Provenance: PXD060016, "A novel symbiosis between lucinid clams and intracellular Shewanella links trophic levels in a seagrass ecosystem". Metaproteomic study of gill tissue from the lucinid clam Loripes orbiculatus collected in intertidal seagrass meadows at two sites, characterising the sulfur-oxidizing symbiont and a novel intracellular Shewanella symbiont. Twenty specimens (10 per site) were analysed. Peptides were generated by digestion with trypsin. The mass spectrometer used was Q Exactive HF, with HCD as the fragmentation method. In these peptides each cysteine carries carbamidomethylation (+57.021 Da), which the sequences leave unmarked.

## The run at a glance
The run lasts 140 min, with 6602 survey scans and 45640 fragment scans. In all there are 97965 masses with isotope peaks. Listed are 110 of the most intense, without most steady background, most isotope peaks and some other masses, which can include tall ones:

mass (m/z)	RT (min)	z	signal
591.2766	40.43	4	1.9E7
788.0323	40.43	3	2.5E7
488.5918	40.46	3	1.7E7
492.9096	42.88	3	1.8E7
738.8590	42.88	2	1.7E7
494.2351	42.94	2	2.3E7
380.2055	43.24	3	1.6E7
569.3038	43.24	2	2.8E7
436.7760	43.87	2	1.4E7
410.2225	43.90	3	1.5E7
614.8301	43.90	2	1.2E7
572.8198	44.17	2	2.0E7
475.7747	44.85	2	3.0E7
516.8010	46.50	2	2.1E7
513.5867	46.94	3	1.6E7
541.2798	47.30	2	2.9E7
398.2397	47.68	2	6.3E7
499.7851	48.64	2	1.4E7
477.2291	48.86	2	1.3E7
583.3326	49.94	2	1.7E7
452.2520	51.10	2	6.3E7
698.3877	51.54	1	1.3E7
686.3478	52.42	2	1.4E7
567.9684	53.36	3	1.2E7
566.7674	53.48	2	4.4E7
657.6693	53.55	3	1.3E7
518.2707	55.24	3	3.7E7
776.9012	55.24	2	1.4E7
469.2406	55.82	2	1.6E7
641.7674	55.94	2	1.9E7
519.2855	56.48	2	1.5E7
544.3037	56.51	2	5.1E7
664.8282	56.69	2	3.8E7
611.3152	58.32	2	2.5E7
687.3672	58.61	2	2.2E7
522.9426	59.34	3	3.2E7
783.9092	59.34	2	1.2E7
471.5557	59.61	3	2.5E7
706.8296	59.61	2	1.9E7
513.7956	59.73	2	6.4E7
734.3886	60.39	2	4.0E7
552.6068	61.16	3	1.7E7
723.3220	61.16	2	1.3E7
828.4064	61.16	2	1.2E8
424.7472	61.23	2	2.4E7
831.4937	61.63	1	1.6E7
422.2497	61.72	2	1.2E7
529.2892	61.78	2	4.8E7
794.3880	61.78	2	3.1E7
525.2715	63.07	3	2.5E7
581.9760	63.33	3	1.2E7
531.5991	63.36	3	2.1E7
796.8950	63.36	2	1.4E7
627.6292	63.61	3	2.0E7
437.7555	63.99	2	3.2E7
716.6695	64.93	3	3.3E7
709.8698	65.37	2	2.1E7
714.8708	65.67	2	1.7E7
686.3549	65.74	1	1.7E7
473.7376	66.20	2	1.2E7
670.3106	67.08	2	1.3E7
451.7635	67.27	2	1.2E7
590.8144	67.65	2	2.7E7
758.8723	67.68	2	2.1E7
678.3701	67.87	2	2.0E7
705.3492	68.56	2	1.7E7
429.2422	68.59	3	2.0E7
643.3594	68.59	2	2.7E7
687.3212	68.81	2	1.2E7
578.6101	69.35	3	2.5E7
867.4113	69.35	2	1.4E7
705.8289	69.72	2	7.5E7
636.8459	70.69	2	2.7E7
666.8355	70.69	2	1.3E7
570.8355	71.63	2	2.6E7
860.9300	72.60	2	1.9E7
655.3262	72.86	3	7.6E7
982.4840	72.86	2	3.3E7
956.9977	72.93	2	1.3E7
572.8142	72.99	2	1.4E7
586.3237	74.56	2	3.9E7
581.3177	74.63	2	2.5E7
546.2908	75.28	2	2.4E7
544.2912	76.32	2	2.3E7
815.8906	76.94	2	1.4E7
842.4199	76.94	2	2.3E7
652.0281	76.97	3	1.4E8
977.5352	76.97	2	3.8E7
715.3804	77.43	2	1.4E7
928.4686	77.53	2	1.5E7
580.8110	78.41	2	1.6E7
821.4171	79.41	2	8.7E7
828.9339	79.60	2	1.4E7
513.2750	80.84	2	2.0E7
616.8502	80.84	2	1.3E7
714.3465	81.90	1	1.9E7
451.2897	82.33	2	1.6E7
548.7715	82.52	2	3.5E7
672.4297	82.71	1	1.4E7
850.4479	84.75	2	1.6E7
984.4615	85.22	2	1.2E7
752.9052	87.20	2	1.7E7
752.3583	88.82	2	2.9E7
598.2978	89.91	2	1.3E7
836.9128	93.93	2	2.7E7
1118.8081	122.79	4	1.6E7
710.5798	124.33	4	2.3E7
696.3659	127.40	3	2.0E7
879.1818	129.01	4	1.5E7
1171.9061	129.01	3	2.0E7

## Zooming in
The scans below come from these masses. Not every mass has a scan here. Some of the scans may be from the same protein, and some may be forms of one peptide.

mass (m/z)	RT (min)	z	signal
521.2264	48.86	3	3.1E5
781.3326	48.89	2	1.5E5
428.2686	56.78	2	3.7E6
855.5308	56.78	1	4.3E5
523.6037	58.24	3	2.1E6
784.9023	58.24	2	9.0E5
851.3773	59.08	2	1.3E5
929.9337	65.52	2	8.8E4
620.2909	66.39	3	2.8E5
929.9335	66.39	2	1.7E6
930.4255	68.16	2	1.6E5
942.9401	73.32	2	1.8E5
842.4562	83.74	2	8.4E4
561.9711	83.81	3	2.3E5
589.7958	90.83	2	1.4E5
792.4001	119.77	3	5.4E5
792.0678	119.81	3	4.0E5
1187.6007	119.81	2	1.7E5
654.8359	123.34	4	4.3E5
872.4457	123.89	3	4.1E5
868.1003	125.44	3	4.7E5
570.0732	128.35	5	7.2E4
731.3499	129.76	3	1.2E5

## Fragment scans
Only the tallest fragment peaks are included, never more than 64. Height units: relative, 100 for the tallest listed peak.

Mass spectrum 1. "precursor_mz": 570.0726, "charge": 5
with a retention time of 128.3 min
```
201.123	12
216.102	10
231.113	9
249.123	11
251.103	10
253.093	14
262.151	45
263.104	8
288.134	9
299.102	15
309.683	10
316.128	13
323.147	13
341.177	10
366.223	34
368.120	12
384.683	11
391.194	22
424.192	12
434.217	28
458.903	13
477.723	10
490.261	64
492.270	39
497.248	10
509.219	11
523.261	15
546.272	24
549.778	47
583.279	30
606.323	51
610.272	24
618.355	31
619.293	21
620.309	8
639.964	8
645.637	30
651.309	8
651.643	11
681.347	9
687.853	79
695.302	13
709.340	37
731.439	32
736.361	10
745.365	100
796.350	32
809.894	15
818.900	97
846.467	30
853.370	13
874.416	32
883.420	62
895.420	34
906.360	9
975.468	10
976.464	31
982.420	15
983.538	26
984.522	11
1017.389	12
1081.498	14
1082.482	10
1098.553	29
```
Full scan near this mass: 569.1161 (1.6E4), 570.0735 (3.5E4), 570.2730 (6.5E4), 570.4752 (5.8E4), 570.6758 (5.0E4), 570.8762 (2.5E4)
Peak assignments: 262.151 [y2 +SR], 391.194 [y3 +E], 490.261 [y4 +V], 618.355 [y5 +K], 309.683 [y5 2+], 731.439 [y6 +I], 366.223 [y6 2+], 846.467 [y7 +D], 492.270 [y8 2+ +H], 1098.553 [y9 +D], 549.778 [y9 2+], 606.323 [y10 2+ +L], 687.853 [y11 2+ +Y], 458.903 [y11 3+], 745.365 [y12 2+ +D], 497.248 [y12 3+], 818.900 [y13 2+ +F], 546.272 [y13 3+], 883.420 [y14 2+ +E], 976.464 [y15 2+ +W], 651.309 [y15 3+], 201.123 [b2 +VT], 523.261 [b5 +GHQ], 709.340 [b6 +W], 895.420 [b7 +W], 1081.498 [b8 +W], 736.361 [y12-H2O 2+], 809.894 [y13-H2O 2+], 874.416 [y14-H2O 2+], 681.347 [a6], 253.093 [internal DH], 263.104 [internal FD], 288.134 [internal WE-CO], 316.128 [internal WE], 323.147 [internal GHQ], 368.120 [internal DHD], 424.192 [internal TGHQ], 651.643 [y15 3+ 13C]
Top candidate: VTGHQWWWEFDYLDHDIKVESR
Match confidence: high
Could also be: nothing close
Protein: cytochrome-c oxidase (coxB, A0A9E4KCF1, Candidatus Thiodiazotropha)

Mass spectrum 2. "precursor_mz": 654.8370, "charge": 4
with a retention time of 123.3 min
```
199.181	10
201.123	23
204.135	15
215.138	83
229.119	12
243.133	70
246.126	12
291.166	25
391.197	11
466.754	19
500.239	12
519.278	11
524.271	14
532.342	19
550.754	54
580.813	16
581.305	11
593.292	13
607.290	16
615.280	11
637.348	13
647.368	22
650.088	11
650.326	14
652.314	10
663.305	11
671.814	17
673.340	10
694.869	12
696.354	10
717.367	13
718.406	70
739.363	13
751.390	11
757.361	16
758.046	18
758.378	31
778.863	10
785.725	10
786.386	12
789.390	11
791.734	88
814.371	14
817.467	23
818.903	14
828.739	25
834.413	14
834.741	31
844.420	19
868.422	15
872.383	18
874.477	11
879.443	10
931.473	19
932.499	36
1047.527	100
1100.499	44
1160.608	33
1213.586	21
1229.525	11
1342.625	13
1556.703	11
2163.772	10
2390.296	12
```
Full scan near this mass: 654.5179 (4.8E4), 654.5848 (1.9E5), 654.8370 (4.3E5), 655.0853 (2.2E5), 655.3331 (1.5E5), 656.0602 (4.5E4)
Peak assignments: 204.135 [y2 +GK], 291.166 [y3 +S], 532.342 [y5 +KI], 647.368 [y6 +D], 718.406 [y7 +A], 817.467 [y8 +V], 932.499 [y9 +D], 466.754 [y9 2+], 1047.527 [y10 +D], 524.271 [y10 2+], 1160.608 [y11 +L], 580.813 [y11 2+], 637.348 [y12 2+ +L], 694.869 [y13 2+ +D], 696.354 [y19 3+], 758.046 [y21 3+ +GQ], 791.734 [y22 3+ +T], 834.741 [y23 3+ +E], 243.133 [b2 +IE], 500.239 [b9 2+], 1342.625 [b12 +DLD], 671.814 [b12 2+], 663.305 [b12-NH3 2+], 215.138 [a2], 650.088 [p-H2O 4+], 650.326 [p-NH3 4+], 201.123 [internal IS], 229.119 [internal DL], 758.378 [y21 3+ 13C]
Top candidate: IETGQGRQEDLDLLDDVADKISGK picked at isotope +1
Match confidence: high
Could also be: nothing close
Protein: NADH-quinone oxidoreductase subunit F (nuoF, A0A944QU64, Candidatus Thiodiazotropha)

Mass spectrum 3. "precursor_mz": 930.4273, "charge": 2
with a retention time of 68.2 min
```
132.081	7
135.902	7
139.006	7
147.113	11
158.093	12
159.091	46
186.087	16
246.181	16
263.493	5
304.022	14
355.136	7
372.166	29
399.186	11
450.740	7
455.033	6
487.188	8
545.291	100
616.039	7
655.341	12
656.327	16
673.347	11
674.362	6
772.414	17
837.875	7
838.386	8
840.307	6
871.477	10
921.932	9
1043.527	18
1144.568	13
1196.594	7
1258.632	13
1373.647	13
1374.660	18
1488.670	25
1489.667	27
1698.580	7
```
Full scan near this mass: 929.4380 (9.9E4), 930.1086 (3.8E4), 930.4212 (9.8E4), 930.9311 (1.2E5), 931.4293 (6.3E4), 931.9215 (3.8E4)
Peak assignments: 147.113 [y1 +K], 246.181 [y2 +V], 545.291 [y5 +PSD], 673.347 [y6 +Q], 772.414 [y7 +V], 871.477 [y8 +V], 1043.527 [y10 +GD], 1144.568 [y11 +T], 1258.632 [y12 +N], 1373.647 [y13 +N(deam)], 1488.670 [y14 +D], 837.875 [y15 2+ +W], 186.087 [b2 +NA], 372.166 [b3 +W], 487.188 [b4 +D], 655.341 [y6-H2O], 656.327 [y6-NH3], 355.136 [b3-NH3], 158.093 [a2], 399.186 [internal PSDV], 159.091 [W immonium], 1374.660 [y13 13C], 1489.667 [y14 13C]
Top candidate: NAWDN(deam)NTGDVVQPSDVK
Match confidence: fairly high
Could also be: NAWDNN(deam)TGDVVQPSDVK (very low)
Protein: cytochrome-c oxidase (coxB, A0A9E4KCF1, Candidatus Thiodiazotropha)

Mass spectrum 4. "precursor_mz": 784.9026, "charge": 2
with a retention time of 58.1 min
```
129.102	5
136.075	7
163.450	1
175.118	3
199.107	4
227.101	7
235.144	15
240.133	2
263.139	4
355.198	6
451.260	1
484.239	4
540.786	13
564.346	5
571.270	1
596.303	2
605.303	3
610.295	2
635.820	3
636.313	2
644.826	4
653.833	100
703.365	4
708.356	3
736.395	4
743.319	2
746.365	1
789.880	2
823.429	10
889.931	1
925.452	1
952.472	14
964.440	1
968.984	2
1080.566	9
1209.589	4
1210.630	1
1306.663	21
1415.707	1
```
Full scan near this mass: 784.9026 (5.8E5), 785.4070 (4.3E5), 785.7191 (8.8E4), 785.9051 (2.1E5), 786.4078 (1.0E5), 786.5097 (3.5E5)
Peak assignments: 175.118 [y1 +R], 451.260 [y3 +YL], 564.346 [y4 +L], 736.395 [y6 +GD], 823.429 [y7 +S], 952.472 [y8 +E], 1080.566 [y9 +K], 540.786 [y9 2+], 1209.589 [y10 +E], 605.303 [y10 2+], 1306.663 [y11 +P], 653.833 [y11 2+], 703.365 [y12 2+ +V], 263.139 [b2 +YV], 746.365 [b6], 596.303 [y10-H2O 2+], 644.826 [y11-H2O 2+], 235.144 [a2], 199.107 [internal PE-CO], 227.101 [internal PE], 355.198 [internal PEK], 484.239 [internal PEKE], 571.270 [internal PEKES], 136.075 [Y immonium]
Top candidate: YVPEKESGDLYLR
Match confidence: high
Could also be: nothing close
Protein: cytochrome-c oxidase (coxB, A0A9E4KCF1, Candidatus Thiodiazotropha)

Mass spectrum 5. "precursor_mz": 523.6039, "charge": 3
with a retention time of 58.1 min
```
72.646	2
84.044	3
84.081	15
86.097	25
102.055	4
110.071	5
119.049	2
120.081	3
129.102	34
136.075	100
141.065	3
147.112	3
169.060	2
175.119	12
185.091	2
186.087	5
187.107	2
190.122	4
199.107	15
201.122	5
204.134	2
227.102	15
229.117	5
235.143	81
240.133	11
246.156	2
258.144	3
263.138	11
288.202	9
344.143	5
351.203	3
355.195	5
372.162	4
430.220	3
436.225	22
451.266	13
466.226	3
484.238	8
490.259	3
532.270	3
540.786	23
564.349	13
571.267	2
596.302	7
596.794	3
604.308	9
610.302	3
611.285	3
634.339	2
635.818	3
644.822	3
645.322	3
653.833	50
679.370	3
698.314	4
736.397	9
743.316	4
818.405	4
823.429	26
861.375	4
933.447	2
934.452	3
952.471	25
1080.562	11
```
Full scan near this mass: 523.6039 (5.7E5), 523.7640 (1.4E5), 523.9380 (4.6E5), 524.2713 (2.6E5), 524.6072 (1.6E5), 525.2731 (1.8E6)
Same neutral mass as scan 4, at another charge and at about the same time. Recurring here: scan 4's y3, y4, y6, y7, y8, y9, y9 2+ and y11 2+.
Peak assignments: 175.119 [y1 +R], 288.202 [y2 +L], 451.266 [y3 +Y], 564.349 [y4 +L], 679.370 [y5 +D], 736.397 [y6 +G], 823.429 [y7 +S], 952.471 [y8 +E], 1080.562 [y9 +K], 540.786 [y9 2+], 653.833 [y11 2+ +PE], 436.225 [y11 3+], 263.138 [b2 +YV], 934.452 [y8-H2O], 532.270 [y9-NH3 2+], 596.302 [y10-H2O 2+], 596.794 [y10-NH3 2+], 644.822 [y11-H2O 2+], 645.322 [y11-NH3 2+], 235.143 [a2], 199.107 [internal PE-CO], 201.122 [internal DL-CO], 227.102 [internal PE], 229.117 [internal DL], 240.133 [internal EK-H2O], 258.144 [internal EK], 355.195 [internal PEK], 484.238 [internal PEKE], 571.267 [internal PEKES], 84.044 [E-H2O immonium], 84.081 [K-NH3 immonium], 86.097 [L/I immonium], 102.055 [E immonium], 136.075 [Y immonium]
Top candidate: YVPEKESGDLYLR
Match confidence: high
Could also be: nothing close
Protein: cytochrome-c oxidase (coxB, A0A9E4KCF1, Candidatus Thiodiazotropha)

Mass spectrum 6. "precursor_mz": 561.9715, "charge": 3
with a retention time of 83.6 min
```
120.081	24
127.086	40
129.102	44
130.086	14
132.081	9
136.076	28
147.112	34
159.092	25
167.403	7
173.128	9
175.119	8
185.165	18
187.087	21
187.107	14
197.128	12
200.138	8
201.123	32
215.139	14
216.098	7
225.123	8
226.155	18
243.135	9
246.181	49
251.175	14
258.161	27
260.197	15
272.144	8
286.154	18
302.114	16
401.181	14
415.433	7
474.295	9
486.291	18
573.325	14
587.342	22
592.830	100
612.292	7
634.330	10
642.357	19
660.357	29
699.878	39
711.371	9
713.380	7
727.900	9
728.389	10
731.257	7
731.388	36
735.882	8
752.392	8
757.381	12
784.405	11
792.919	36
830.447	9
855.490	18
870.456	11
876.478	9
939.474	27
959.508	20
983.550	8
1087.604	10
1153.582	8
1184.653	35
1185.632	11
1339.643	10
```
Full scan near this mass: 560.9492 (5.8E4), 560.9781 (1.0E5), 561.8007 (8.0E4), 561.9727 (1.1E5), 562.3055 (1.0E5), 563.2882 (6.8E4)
Peak assignments: 147.112 [y1 +K], 246.181 [y2 +V], 474.295 [y4 +LD], 959.508 [y8], 1087.604 [y9 +K], 1184.653 [y10 +P], 592.830 [y10 2+], 642.357 [y11 2+ +V], 699.878 [y12 2+ +D], 792.919 [y13 2+ +W], 286.154 [b2 +VW], 401.181 [b3 +D], 129.102 [y1-H2O], 130.086 [y1-NH3], 784.405 [y13-NH3 2+], 258.161 [a2], 197.128 [internal VP], 226.155 [internal PK], 302.114 [internal WD], 711.371 [internal PKEENI], 159.092 [W immonium]
Top candidate: VWDVPKEENILDVK
Match confidence: high
Could also be: nothing close
Protein: cytochrome-c oxidase (coxB, A0A9E4KCF1, Candidatus Thiodiazotropha)

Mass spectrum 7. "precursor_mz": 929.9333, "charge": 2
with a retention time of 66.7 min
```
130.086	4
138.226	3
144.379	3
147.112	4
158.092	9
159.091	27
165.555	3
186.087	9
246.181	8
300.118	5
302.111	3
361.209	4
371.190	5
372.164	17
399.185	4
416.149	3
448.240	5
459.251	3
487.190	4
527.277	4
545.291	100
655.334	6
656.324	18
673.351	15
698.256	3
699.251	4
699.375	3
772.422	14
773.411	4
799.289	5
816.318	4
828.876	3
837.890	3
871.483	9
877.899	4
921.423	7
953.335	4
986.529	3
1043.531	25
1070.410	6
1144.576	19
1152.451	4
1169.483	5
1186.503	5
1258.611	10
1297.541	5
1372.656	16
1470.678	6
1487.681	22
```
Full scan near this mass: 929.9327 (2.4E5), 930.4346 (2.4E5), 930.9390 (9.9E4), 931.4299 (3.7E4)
Compared with scan 3, this peptide measures about 0.99 Da lighter. Recurring here: that scan's y2, y5, y6, y7, y8, y10, y11 and y12. Shifted by that mass: scan 3's y13 to 1372.656, y14 to 1487.681.
Peak assignments: 147.112 [y1 +K], 246.181 [y2 +V], 361.209 [y3 +D], 448.240 [y4 +S], 545.291 [y5 +P], 673.351 [y6 +Q], 772.422 [y7 +V], 871.483 [y8 +V], 986.529 [y9 +D], 1043.531 [y10 +G], 1144.576 [y11 +T], 1258.611 [y12 +N], 1372.656 [y13 +N], 1487.681 [y14 +D], 186.087 [b2 +NA], 372.164 [b3 +W], 487.190 [b4 +D], 816.318 [b7 +NNT], 1186.503 [b11], 130.086 [y1-NH3], 527.277 [y5-H2O], 655.334 [y6-H2O], 656.324 [y6-NH3], 1470.678 [y14-NH3], 828.876 [y15-NH3 2+], 698.256 [b6-NH3], 799.289 [b7-NH3], 1070.410 [b10-NH3], 1169.483 [b11-NH3], 1297.541 [b12-NH3], 158.092 [a2], 921.423 [p-NH3 2+], 300.118 [internal PSD], 302.111 [internal WD], 371.190 [internal GDVV], 399.185 [internal PSDV], 159.091 [W immonium]
Top candidate: NAWDNNTGDVVQPSDVK
Match confidence: high
Could also be: nothing close
Protein: cytochrome-c oxidase (coxB, A0A9E4KCF1, Candidatus Thiodiazotropha)

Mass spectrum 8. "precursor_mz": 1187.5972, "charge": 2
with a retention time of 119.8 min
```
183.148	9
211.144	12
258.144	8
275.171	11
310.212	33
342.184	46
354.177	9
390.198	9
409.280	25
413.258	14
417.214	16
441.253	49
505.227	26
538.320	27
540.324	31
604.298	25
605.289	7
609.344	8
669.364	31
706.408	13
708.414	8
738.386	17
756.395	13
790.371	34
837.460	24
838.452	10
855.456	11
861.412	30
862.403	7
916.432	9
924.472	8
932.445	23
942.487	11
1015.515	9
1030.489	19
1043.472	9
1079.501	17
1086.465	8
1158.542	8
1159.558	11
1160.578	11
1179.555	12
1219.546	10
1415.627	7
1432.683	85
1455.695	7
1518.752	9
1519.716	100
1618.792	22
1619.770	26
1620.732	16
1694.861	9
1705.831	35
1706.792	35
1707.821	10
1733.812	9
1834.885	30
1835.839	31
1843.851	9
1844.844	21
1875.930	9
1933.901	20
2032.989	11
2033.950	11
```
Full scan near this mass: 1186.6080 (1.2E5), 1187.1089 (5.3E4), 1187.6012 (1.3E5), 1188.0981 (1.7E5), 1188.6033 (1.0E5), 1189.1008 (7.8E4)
Peak assignments: 275.171 [y2 +QK], 390.198 [y3 +D], 505.227 [y4 +D], 604.298 [y5 +V], 790.371 [y6 +W], 861.412 [y7 +A], 932.445 [y8 +A], 1079.501 [y9 +F], 1432.683 [y12 +PQQ], 1519.716 [y13 +S], 1618.792 [y14 +V], 1705.831 [y15 +S], 1834.885 [y16 +E], 1933.901 [y17 +V], 2032.989 [y18 +V], 342.184 [b3 +MPI], 441.253 [b4 +V], 540.324 [b5 +V], 669.364 [b6 +E], 756.395 [b7 +S], 855.456 [b8 +V], 942.487 [b9 +S], 258.144 [y2-NH3], 738.386 [b7-H2O], 837.460 [b8-H2O], 924.472 [b9-H2O], 413.258 [a4], 183.148 [internal PI-CO], 211.144 [internal PI], 310.212 [internal PIV], 354.177 [internal PQQ], 409.280 [internal PIVV], 538.320 [internal PIVVE]
Top candidate: MPIVVESVSPQQFAAWVDDQK
Match confidence: high
Could also be: nothing close
Protein: cytochrome-c oxidase (coxB, A0A9E4KCF1, Candidatus Thiodiazotropha)

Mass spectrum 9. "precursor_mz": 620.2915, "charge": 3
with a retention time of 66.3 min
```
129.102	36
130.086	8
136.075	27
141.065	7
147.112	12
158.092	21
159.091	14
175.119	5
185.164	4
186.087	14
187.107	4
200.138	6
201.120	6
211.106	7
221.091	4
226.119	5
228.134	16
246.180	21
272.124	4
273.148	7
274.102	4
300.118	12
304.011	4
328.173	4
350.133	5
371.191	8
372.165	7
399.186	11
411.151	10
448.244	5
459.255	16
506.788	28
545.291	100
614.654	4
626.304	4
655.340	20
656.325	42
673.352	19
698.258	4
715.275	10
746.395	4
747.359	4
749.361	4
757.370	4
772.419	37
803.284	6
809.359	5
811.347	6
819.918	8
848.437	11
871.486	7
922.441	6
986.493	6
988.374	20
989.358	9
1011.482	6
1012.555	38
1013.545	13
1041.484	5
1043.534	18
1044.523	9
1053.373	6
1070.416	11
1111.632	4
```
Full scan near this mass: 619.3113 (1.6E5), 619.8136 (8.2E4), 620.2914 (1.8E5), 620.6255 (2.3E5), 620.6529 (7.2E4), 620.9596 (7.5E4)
Same neutral mass as scan 7, at another charge and at about the same time. The peaks in common include that scan's y1, y2, y4, y5, y6, y7, y8 and y10.
Peak assignments: 147.112 [y1 +K], 246.180 [y2 +V], 448.244 [y4 +SD], 545.291 [y5 +P], 273.148 [y5 2+], 673.352 [y6 +Q], 772.419 [y7 +V], 871.486 [y8 +V], 1043.534 [y10 +GD], 186.087 [b2 +NA], 372.165 [b3 +W], 715.275 [b6 +DNN], 988.374 [b9 +TGD], 129.102 [y1-H2O], 130.086 [y1-NH3], 655.340 [y6-H2O], 656.325 [y6-NH3], 328.173 [y6-H2O 2+], 698.258 [b6-NH3], 1070.416 [b10-NH3], 158.092 [a2], 200.138 [internal VQ-CO], 226.119 [internal QP], 228.134 [internal VQ], 272.124 [internal GDV], 274.102 [internal TGD], 300.118 [internal PSD], 371.191 [internal GDVV], 399.186 [internal PSDV], 159.091 [W immonium]
Top candidate: NAWDNNTGDVVQPSDVK
Match confidence: high
Could also be: nothing close
Protein: cytochrome-c oxidase (coxB, A0A9E4KCF1, Candidatus Thiodiazotropha)

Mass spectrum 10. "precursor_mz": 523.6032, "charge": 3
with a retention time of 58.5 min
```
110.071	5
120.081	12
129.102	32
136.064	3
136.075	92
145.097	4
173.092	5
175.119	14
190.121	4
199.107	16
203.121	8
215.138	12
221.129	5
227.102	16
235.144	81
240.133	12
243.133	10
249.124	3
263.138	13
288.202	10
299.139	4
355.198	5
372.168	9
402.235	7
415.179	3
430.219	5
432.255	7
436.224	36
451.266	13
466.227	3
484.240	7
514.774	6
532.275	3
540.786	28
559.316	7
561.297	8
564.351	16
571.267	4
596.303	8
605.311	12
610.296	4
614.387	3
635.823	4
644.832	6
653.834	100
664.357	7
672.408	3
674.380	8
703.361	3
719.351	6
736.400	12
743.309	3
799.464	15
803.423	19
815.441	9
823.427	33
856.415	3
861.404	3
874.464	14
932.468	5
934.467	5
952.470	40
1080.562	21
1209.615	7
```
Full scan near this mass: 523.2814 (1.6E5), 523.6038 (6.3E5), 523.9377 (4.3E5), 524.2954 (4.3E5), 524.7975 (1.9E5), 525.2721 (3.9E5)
The same precursor as scan 5 and at about the same time. Recurring here: that scan's y4, y6, y7, y8, y9, y9 2+, y11 2+ and y11 3+.
Peak assignments: 175.119 [y1 +R], 288.202 [y2 +L], 451.266 [y3 +Y], 564.351 [y4 +L], 736.400 [y6 +GD], 823.427 [y7 +S], 952.470 [y8 +E], 1080.562 [y9 +K], 540.786 [y9 2+], 1209.615 [y10 +E], 605.311 [y10 2+], 653.834 [y11 2+ +P], 436.224 [y11 3+], 703.361 [y12 2+ +V], 263.138 [b2 +YV], 934.467 [y8-H2O], 532.275 [y9-NH3 2+], 596.303 [y10-H2O 2+], 644.832 [y11-H2O 2+], 235.144 [a2], 199.107 [internal PE-CO], 227.102 [internal PE], 355.198 [internal PEK], 484.240 [internal PEKE], 571.267 [internal PEKES], 136.075 [Y immonium]
Top candidate: YVPEKESGDLYLR
Match confidence: high
Could also be: nothing close
Protein: cytochrome-c oxidase (coxB, A0A9E4KCF1, Candidatus Thiodiazotropha)

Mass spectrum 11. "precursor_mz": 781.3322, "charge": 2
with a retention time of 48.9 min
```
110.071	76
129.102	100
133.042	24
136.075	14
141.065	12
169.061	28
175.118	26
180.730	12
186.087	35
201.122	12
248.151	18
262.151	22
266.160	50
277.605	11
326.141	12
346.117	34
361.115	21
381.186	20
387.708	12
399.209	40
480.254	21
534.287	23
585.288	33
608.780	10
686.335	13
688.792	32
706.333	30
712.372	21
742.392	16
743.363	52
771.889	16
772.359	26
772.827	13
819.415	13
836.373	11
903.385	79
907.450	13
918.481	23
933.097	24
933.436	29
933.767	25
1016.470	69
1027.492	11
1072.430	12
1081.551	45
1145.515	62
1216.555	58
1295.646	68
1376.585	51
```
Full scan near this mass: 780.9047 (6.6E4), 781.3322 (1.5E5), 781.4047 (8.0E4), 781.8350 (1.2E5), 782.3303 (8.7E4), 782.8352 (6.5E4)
Peak assignments: 175.118 [y1 +R], 262.151 [y2 +S], 399.209 [y3 +H], 585.288 [y4 +W], 686.335 [y5 +T], 743.363 [y6 +G], 903.385 [y7 +C], 1016.470 [y8 +L], 1145.515 [y9 +E], 1216.555 [y10 +A], 608.780 [y10 2+], 1376.585 [y11 +C], 688.792 [y11 2+], 186.087 [b2 +GQ], 346.117 [b3 +C], 169.061 [b2-NH3], 772.827 [p-NH3 2+], 361.115 [internal CAE], 110.071 [H immonium], 133.042 [C(cam) immonium]
Top candidate: GQCAELCGTWHSR
Match confidence: fairly high
Could also be: nothing close
Protein: cytochrome-c oxidase (coxB, A0A9E4KCF1, Candidatus Thiodiazotropha)
Probable second peptide in the scan: HKDVYVLGDASSAAK [z=2] - 266.160 [b2], 381.186 [b3], 480.254 [b4], 534.287 [y6], 706.333 [y8], 742.392 [b6], 819.415 [y9], 918.481 [y10], 1081.551 [y11], 1295.646 [y13]

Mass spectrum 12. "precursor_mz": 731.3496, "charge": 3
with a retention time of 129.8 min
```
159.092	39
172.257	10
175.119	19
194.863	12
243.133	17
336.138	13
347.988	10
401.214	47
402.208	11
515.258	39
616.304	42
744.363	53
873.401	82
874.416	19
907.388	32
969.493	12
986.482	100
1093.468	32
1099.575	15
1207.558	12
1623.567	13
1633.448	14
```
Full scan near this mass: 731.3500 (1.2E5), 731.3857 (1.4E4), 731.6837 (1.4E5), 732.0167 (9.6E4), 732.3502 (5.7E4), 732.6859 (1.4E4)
Peak assignments: 175.119 [y1 +R], 401.214 [y3 +PE], 515.258 [y4 +N], 616.304 [y5 +T], 744.363 [y6 +Q], 873.401 [y7 +E], 986.482 [y8 +L], 1099.575 [y9 +I], 336.138 [b3 +MGF], 907.388 [b8], 1093.468 [b9 +W], 243.133 [internal LE], 159.092 [W immonium]
Top candidate: MGFIDDVEWILEQTNPER
Match confidence: high
Could also be: nothing close
Protein: ATP-dependent RNA helicase DeaD (deaD, A0A9E4KCQ2, Candidatus Thiodiazotropha)

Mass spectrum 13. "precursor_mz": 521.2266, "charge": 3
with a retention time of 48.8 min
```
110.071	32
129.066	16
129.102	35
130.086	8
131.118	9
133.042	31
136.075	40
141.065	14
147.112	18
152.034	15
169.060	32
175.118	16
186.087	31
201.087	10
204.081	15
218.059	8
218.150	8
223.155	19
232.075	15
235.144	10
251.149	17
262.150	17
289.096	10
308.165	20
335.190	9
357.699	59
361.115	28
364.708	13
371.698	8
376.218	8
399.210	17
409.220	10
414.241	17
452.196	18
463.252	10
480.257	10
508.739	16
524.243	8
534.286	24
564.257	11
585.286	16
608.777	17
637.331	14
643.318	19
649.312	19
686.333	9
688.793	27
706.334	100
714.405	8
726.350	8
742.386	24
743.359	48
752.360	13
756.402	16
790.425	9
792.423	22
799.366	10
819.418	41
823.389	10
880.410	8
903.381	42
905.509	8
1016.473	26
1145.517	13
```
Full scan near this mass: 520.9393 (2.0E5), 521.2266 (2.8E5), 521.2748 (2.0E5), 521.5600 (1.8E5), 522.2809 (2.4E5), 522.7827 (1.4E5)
Same neutral mass as scan 11, in a different charge state and at about the same time. Shared peaks include scan 11's y4, y5, y6, y7, y8, y9, y10 2+ and y11 2+.
Peak assignments: 175.118 [y1 +R], 262.150 [y2 +S], 399.210 [y3 +H], 585.286 [y4 +W], 686.333 [y5 +T], 743.359 [y6 +G], 903.381 [y7 +C], 452.196 [y7 2+], 1016.473 [y8 +L], 508.739 [y8 2+], 1145.517 [y9 +E], 608.777 [y10 2+ +A], 688.793 [y11 2+ +C], 186.087 [b2 +GQ], 564.257 [y9-H2O 2+], 169.060 [b2-NH3], 361.115 [internal CAE], 110.071 [H immonium], 133.042 [C(cam) immonium]
Top candidate: GQCAELCGTWHSR
Match confidence: high
Could also be: nothing close
Protein: cytochrome-c oxidase (coxB, A0A9E4KCF1, Candidatus Thiodiazotropha)
Probable second peptide in the scan: HKDVYVLGDASSAAK [z=3] - 147.112 [y1], 218.150 [y2], 376.218 [y4], 463.252 [y5], 480.257 [b4], 534.286 [y6], 643.318 [b5], 649.312 [y7], 706.334 [y8], 742.386 [b6], 819.418 [y9]

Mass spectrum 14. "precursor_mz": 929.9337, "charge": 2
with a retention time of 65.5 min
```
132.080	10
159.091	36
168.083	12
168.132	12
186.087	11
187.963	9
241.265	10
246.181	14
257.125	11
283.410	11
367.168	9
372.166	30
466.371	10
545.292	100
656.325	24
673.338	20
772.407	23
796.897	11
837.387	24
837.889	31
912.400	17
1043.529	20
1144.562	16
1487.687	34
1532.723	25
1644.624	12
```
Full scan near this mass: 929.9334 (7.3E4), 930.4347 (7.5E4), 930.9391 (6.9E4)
The same neutral mass as scan 9, at another charge. The peaks in common include scan 9's b2, b3, y2, y5, y6, y7 and y10.
Peak assignments: 246.181 [y2 +VK], 545.292 [y5 +PSD], 673.338 [y6 +Q], 772.407 [y7 +V], 1043.529 [y10 +GDV], 1144.562 [y11 +T], 1487.687 [y14 +DNN], 837.387 [y15 2+ +W], 186.087 [b2 +NA], 372.166 [b3 +W], 656.325 [y6-NH3], 159.091 [W immonium], 837.889 [y15 2+ 13C]
Top candidate: NAWDNNTGDVVQPSDVK
Match confidence: high
Could also be: nothing close
Protein: cytochrome-c oxidase (coxB, A0A9E4KCF1, Candidatus Thiodiazotropha)

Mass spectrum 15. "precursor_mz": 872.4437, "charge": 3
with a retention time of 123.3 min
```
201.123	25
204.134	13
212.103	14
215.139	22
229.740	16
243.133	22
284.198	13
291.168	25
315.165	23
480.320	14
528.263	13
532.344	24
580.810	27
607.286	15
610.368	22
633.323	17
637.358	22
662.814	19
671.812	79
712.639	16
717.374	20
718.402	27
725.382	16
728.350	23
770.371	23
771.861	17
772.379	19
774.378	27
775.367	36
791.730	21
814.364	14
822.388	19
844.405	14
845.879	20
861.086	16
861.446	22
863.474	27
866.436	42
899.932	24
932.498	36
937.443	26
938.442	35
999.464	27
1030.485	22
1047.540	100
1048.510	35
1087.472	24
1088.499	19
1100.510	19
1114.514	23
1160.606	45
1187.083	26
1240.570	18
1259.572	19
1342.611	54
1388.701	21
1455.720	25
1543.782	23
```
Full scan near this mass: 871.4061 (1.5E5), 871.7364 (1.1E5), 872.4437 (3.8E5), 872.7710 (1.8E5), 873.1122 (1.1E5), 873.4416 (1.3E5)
Peak assignments: 204.134 [y2 +GK], 291.168 [y3 +S], 532.344 [y5 +KI], 718.402 [y7 +AD], 932.498 [y9 +DV], 1047.540 [y10 +D], 1160.606 [y11 +L], 580.810 [y11 2+], 637.358 [y12 2+ +L], 1388.701 [y13 +D], 1187.083 [y22 2+], 791.730 [y22 3+], 243.133 [b2 +IE], 1114.514 [b10], 1342.611 [b12 +LD], 671.812 [b12 2+], 1455.720 [b13 +L], 728.350 [b13 2+], 899.932 [b16 2+ +LDD], 1030.485 [y10-NH3], 662.814 [b12-H2O 2+], 215.139 [a2], 866.436 [p-H2O 3+], 201.123 [internal IS], 315.165 [internal ADK]
Top candidate: IETGQGRQEDLDLLDDVADKISGK
Match confidence: high
Could also be: nothing close
Protein: NADH-quinone oxidoreductase subunit F (nuoF, A0A944QU64, Candidatus Thiodiazotropha)

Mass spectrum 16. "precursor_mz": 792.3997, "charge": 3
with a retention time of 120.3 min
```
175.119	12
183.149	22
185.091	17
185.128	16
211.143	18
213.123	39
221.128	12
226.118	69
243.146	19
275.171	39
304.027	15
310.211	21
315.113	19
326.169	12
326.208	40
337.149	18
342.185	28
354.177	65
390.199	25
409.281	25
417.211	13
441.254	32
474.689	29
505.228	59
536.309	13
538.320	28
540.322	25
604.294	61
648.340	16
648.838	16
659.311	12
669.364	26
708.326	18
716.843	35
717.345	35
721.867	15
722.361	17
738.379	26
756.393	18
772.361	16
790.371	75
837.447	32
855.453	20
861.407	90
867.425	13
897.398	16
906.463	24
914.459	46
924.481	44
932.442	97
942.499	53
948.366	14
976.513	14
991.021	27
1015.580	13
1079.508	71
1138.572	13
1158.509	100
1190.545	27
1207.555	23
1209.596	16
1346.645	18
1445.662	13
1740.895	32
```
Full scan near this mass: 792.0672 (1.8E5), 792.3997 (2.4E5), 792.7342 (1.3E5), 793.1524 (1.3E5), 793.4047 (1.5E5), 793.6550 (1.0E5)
Peak assignments: 275.171 [y2 +QK], 390.199 [y3 +D], 505.228 [y4 +D], 604.294 [y5 +V], 790.371 [y6 +W], 861.407 [y7 +A], 932.442 [y8 +A], 1079.508 [y9 +F], 1207.555 [y10 +Q], 716.843 [y12 2+ +PQ], 342.185 [b3 +MPI], 441.254 [b4 +V], 540.322 [b5 +V], 669.364 [b6 +E], 756.393 [b7 +S], 855.453 [b8 +V], 942.499 [b9 +S], 772.361 [y6-H2O], 1190.545 [y10-NH3], 659.311 [y11-H2O 2+], 708.326 [y12-NH3 2+], 738.379 [b7-H2O], 837.447 [b8-H2O], 924.481 [b9-H2O], 183.149 [internal PI-CO], 185.091 [internal SP], 211.143 [internal PI], 226.118 [internal PQ], 310.211 [internal PIV], 354.177 [internal PQQ], 409.281 [internal PIVV], 538.320 [internal PIVVE], 717.345 [y12 2+ 13C]
Top candidate: MPIVVESVSPQQFAAWVDDQK picked at isotope +1
Match confidence: high
Could also be: nothing close
Protein: cytochrome-c oxidase (coxB, A0A9E4KCF1, Candidatus Thiodiazotropha)

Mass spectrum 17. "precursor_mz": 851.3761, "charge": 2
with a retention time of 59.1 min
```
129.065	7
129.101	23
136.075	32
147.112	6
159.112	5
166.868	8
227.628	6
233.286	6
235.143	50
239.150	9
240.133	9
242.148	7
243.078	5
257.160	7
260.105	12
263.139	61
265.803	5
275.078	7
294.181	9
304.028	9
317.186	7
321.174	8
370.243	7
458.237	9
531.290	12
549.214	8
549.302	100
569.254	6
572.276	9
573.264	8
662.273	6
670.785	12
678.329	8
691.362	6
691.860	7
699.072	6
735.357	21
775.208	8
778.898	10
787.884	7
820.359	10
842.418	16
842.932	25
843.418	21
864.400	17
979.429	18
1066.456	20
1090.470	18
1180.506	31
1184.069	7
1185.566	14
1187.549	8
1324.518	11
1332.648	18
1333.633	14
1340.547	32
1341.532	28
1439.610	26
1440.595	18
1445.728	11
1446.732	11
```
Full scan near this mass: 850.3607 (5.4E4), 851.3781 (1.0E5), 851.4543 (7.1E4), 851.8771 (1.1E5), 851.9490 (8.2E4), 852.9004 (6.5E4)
Peak assignments: 147.112 [y1 +K], 294.181 [y2 +F], 549.302 [y5 +PGT], 735.357 [y7 +GE], 864.400 [y8 +E], 979.429 [y9 +D], 1066.456 [y10 +S], 1180.506 [y11 +N], 1340.547 [y12 +C], 670.785 [y12 2+], 1439.610 [y13 +V], 263.139 [b2 +YV], 129.101 [y1-H2O], 531.290 [y5-H2O], 662.273 [y12-NH3 2+], 235.143 [a2], 260.105 [internal VC], 275.078 [internal CN], 136.075 [Y immonium]
Top candidate: YVVCNSDEGEPGTFK
Match confidence: high
Could also be: nothing close
Protein: NADH-quinone oxidoreductase subunit F (nuoF, A0A944QU64, Candidatus Thiodiazotropha)

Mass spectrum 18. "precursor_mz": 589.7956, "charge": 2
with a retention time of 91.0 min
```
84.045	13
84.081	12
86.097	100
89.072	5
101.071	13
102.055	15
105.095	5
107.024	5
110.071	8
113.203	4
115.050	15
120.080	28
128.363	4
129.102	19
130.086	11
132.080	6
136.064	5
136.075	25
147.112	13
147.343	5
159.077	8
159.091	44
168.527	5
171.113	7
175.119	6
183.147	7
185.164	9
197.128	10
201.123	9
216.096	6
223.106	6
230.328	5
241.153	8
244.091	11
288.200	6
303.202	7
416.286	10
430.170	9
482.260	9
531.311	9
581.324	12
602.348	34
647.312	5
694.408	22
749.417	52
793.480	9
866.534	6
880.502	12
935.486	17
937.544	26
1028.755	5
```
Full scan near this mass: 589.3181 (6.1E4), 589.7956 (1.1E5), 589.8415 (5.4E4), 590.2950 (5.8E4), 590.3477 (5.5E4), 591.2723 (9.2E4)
Peak assignments: 147.112 [y1 +K], 303.202 [y3 +GV], 416.286 [y4 +I], 531.311 [y5 +D], 602.348 [y6 +A], 749.417 [y7 +F], 935.486 [y8 +W], 115.050 [b2 +GG], 244.091 [b3 +E], 430.170 [b4 +W], 129.102 [y1-H2O], 130.086 [y1-NH3], 216.096 [a3], 171.113 [internal IG], 84.045 [E-H2O immonium], 84.081 [K-NH3 immonium], 86.097 [L/I immonium], 102.055 [E immonium], 120.080 [F immonium], 159.091 [W immonium]
Top candidate: GGEWFADIGVK
Match confidence: high
Could also be: nothing close
Protein: NADH-quinone oxidoreductase subunit F (nuoF, A0A944QU64, Candidatus Thiodiazotropha)

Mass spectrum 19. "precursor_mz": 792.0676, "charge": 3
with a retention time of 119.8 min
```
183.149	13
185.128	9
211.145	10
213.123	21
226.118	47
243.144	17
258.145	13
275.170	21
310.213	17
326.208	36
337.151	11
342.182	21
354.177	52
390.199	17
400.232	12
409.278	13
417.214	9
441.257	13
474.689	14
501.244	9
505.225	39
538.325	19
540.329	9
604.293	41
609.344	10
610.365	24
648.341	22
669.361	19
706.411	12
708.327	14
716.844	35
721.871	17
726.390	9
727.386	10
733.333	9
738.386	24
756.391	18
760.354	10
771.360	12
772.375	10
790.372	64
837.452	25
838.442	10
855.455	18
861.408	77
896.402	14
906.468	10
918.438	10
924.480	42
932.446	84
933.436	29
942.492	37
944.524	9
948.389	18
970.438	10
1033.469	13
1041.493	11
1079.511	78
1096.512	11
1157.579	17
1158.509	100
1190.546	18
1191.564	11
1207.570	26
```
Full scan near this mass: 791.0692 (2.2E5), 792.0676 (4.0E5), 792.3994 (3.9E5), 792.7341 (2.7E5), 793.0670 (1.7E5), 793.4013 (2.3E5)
The same neutral mass as scan 8, in a different charge state and at about the same time. Shared peaks include scan 8's y2, y3, y4, y5, y6, y7, y8 and y9.
Peak assignments: 275.170 [y2 +QK], 390.199 [y3 +D], 505.225 [y4 +D], 604.293 [y5 +V], 790.372 [y6 +W], 861.408 [y7 +A], 932.446 [y8 +A], 1079.511 [y9 +F], 1207.570 [y10 +Q], 716.844 [y12 2+ +PQ], 760.354 [y13 2+ +S], 342.182 [b3 +MPI], 441.257 [b4 +V], 540.329 [b5 +V], 669.361 [b6 +E], 756.391 [b7 +S], 855.455 [b8 +V], 942.492 [b9 +S], 258.145 [y2-NH3], 1190.546 [y10-NH3], 708.327 [y12-NH3 2+], 738.386 [b7-H2O], 837.452 [b8-H2O], 924.480 [b9-H2O], 183.149 [internal PI-CO], 211.145 [internal PI], 226.118 [internal PQ], 310.213 [internal PIV], 354.177 [internal PQQ], 409.278 [internal PIVV], 501.244 [internal PQQF], 538.325 [internal PIVVE]
Top candidate: MPIVVESVSPQQFAAWVDDQK
Match confidence: high
Could also be: nothing close
Protein: cytochrome-c oxidase (coxB, A0A9E4KCF1, Candidatus Thiodiazotropha)

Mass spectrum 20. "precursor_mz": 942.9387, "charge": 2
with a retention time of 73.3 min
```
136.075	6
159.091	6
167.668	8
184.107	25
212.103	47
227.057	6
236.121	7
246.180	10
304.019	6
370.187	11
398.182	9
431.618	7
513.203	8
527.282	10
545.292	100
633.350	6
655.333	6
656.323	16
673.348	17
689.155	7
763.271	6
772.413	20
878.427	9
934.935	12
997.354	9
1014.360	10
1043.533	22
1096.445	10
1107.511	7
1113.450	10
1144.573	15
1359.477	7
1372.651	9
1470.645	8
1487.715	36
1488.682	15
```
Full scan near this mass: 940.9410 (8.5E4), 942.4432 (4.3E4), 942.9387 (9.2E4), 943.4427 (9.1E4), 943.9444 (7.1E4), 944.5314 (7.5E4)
Relative to scan 14, the neutral mass is about 26.01 Da heavier. The peaks in common include scan 14's y2, y5, y6, y7, y10, y11 and y14. Shifted by that mass: scan 14's b2 to 212.103, b3 to 398.182.
Peak assignments: 246.180 [y2 +VK], 545.292 [y5 +PSD], 673.348 [y6 +Q], 772.413 [y7 +V], 1043.533 [y10 +GDV], 1144.573 [y11 +T], 1372.651 [y13 +NN], 1487.715 [y14 +D], 212.103 [b2 +(+26)-NA], 398.182 [b3 +W], 513.203 [b4 +D], 1113.450 [b10], 527.282 [y5-H2O], 655.333 [y6-H2O], 656.323 [y6-NH3], 1470.645 [y14-NH3], 997.354 [b9-NH3], 1096.445 [b10-NH3], 184.107 [a2], 370.187 [a3], 159.091 [W immonium]
Top candidate: (+26)-NAWDNNTGDVVQPSDVK
Match confidence: fairly high
Could also be: nothing close
Protein: cytochrome-c oxidase (coxB, A0A9E4KCF1, Candidatus Thiodiazotropha)

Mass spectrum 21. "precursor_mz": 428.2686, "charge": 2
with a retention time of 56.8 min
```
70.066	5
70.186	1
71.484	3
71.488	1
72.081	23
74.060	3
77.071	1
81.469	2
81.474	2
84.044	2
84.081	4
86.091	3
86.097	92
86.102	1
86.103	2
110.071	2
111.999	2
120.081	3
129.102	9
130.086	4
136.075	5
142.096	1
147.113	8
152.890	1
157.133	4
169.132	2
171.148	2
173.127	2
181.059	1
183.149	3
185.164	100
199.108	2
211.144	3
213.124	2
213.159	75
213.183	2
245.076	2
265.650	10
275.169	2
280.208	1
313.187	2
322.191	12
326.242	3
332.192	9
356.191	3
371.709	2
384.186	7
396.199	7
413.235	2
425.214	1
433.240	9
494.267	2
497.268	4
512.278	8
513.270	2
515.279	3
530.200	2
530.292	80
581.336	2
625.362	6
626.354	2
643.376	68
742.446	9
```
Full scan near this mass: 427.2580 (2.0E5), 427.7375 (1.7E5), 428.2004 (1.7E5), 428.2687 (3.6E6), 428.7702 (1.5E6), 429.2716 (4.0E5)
Peak assignments: 147.113 [y1 +K], 275.169 [y2 +Q], 332.192 [y3 +G], 433.240 [y4 +T], 530.292 [y5 +P], 265.650 [y5 2+], 643.376 [y6 +L], 322.191 [y6 2+], 742.446 [y7 +V], 213.159 [b2 +LV], 326.242 [b3 +L], 129.102 [y1-H2O], 130.086 [y1-NH3], 512.278 [y5-H2O], 513.270 [y5-NH3], 625.362 [y6-H2O], 626.354 [y6-NH3], 313.187 [y6-H2O 2+], 185.164 [a2], 183.149 [internal LP-CO], 199.108 [internal PT], 211.144 [internal LP], 384.186 [internal PTGQ], 70.066 [P immonium], 72.081 [V immonium], 74.060 [T immonium], 84.044 [Q-NH3 immonium], 84.081 [K-NH3 immonium], 86.097 [L/I immonium]
Top candidate: LVLPTGQK
Match confidence: high
Could also be: nothing close
Protein: cytochrome-c oxidase (coxB, A0A9E4KCF1, Candidatus Thiodiazotropha)

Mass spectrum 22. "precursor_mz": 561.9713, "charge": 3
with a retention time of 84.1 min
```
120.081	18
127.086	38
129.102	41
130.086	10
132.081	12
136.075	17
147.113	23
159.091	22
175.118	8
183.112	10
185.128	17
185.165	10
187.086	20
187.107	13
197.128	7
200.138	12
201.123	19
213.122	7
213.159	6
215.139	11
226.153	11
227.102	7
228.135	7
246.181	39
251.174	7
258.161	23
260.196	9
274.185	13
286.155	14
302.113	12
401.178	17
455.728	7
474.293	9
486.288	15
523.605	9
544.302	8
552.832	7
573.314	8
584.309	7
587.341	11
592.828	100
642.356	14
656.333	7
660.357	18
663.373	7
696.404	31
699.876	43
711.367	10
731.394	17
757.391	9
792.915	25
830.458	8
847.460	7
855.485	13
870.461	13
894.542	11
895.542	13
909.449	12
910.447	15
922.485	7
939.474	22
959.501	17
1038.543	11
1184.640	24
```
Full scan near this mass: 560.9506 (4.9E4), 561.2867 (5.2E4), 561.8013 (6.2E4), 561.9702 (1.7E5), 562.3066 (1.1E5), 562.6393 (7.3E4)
Same precursor as scan 6 and at about the same time. Shared peaks include scan 6's y1, y2, y4, y8, y10, y10 2+, y12 2+ and y13 2+.
Peak assignments: 147.113 [y1 +K], 246.181 [y2 +V], 474.293 [y4 +LD], 830.458 [y7 +ENI], 959.501 [y8 +E], 544.302 [y9 2+ +K], 1184.640 [y10 +P], 592.828 [y10 2+], 699.876 [y12 2+ +DV], 792.915 [y13 2+ +W], 286.155 [b2 +VW], 401.178 [b3 +D], 129.102 [y1-H2O], 130.086 [y1-NH3], 584.309 [y10-NH3 2+], 258.161 [a2], 711.367 [internal PKEENI], 159.091 [W immonium]
Top candidate: VWDVPKEENILDVK
Match confidence: high
Could also be: nothing close
Protein: cytochrome-c oxidase (coxB, A0A9E4KCF1, Candidatus Thiodiazotropha)

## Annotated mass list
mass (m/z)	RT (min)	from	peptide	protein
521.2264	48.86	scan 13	GQCAELCGTWHSR	coxB
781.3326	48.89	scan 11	GQCAELCGTWHSR	coxB
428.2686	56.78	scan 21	LVLPTGQK	coxB
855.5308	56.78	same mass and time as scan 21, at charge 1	LVLPTGQK	coxB
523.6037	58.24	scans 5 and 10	YVPEKESGDLYLR	coxB
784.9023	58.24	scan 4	YVPEKESGDLYLR	coxB
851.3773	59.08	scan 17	YVVCNSDEGEPGTFK	nuoF
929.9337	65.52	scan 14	NAWDNNTGDVVQPSDVK	coxB
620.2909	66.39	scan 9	NAWDNNTGDVVQPSDVK	coxB
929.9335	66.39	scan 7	NAWDNNTGDVVQPSDVK	coxB
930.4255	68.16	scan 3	NAWDN(deam)NTGDVVQPSDVK (site uncertain)	coxB
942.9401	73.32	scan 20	(+26)-NAWDNNTGDVVQPSDVK	coxB
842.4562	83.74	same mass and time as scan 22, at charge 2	VWDVPKEENILDVK	coxB
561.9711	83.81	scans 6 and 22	VWDVPKEENILDVK	coxB
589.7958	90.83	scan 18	GGEWFADIGVK	nuoF
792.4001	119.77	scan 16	MPIVVESVSPQQFAAWVDDQK picked at isotope +1	coxB
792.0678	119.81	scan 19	MPIVVESVSPQQFAAWVDDQK	coxB
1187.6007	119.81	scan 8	MPIVVESVSPQQFAAWVDDQK	coxB
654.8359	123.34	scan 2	IETGQGRQEDLDLLDDVADKISGK picked at isotope +1	nuoF
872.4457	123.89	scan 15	IETGQGRQEDLDLLDDVADKISGK	nuoF
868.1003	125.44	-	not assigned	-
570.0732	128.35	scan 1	VTGHQWWWEFDYLDHDIKVESR	coxB
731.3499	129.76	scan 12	MGFIDDVEWILEQTNPER	deaD

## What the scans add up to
- Scans 1, 3, 4, 5, 6, 7, 8, 9, 10, 11, 13, 14, 16, 19, 20, 21 and 22: 7 peptides of cytochrome-c oxidase (coxB, A0A9E4KCF1, Candidatus Thiodiazotropha). These scans cover residues 129-177, 183-190, 235-268 and 365-381 of its 384 residues.
- Scans 2, 15, 17 and 18: 3 peptides of NADH-quinone oxidoreductase subunit F (nuoF, A0A944QU64, Candidatus Thiodiazotropha). These scans cover residues 78-92, 224-234 and 363-386 of its 424 residues.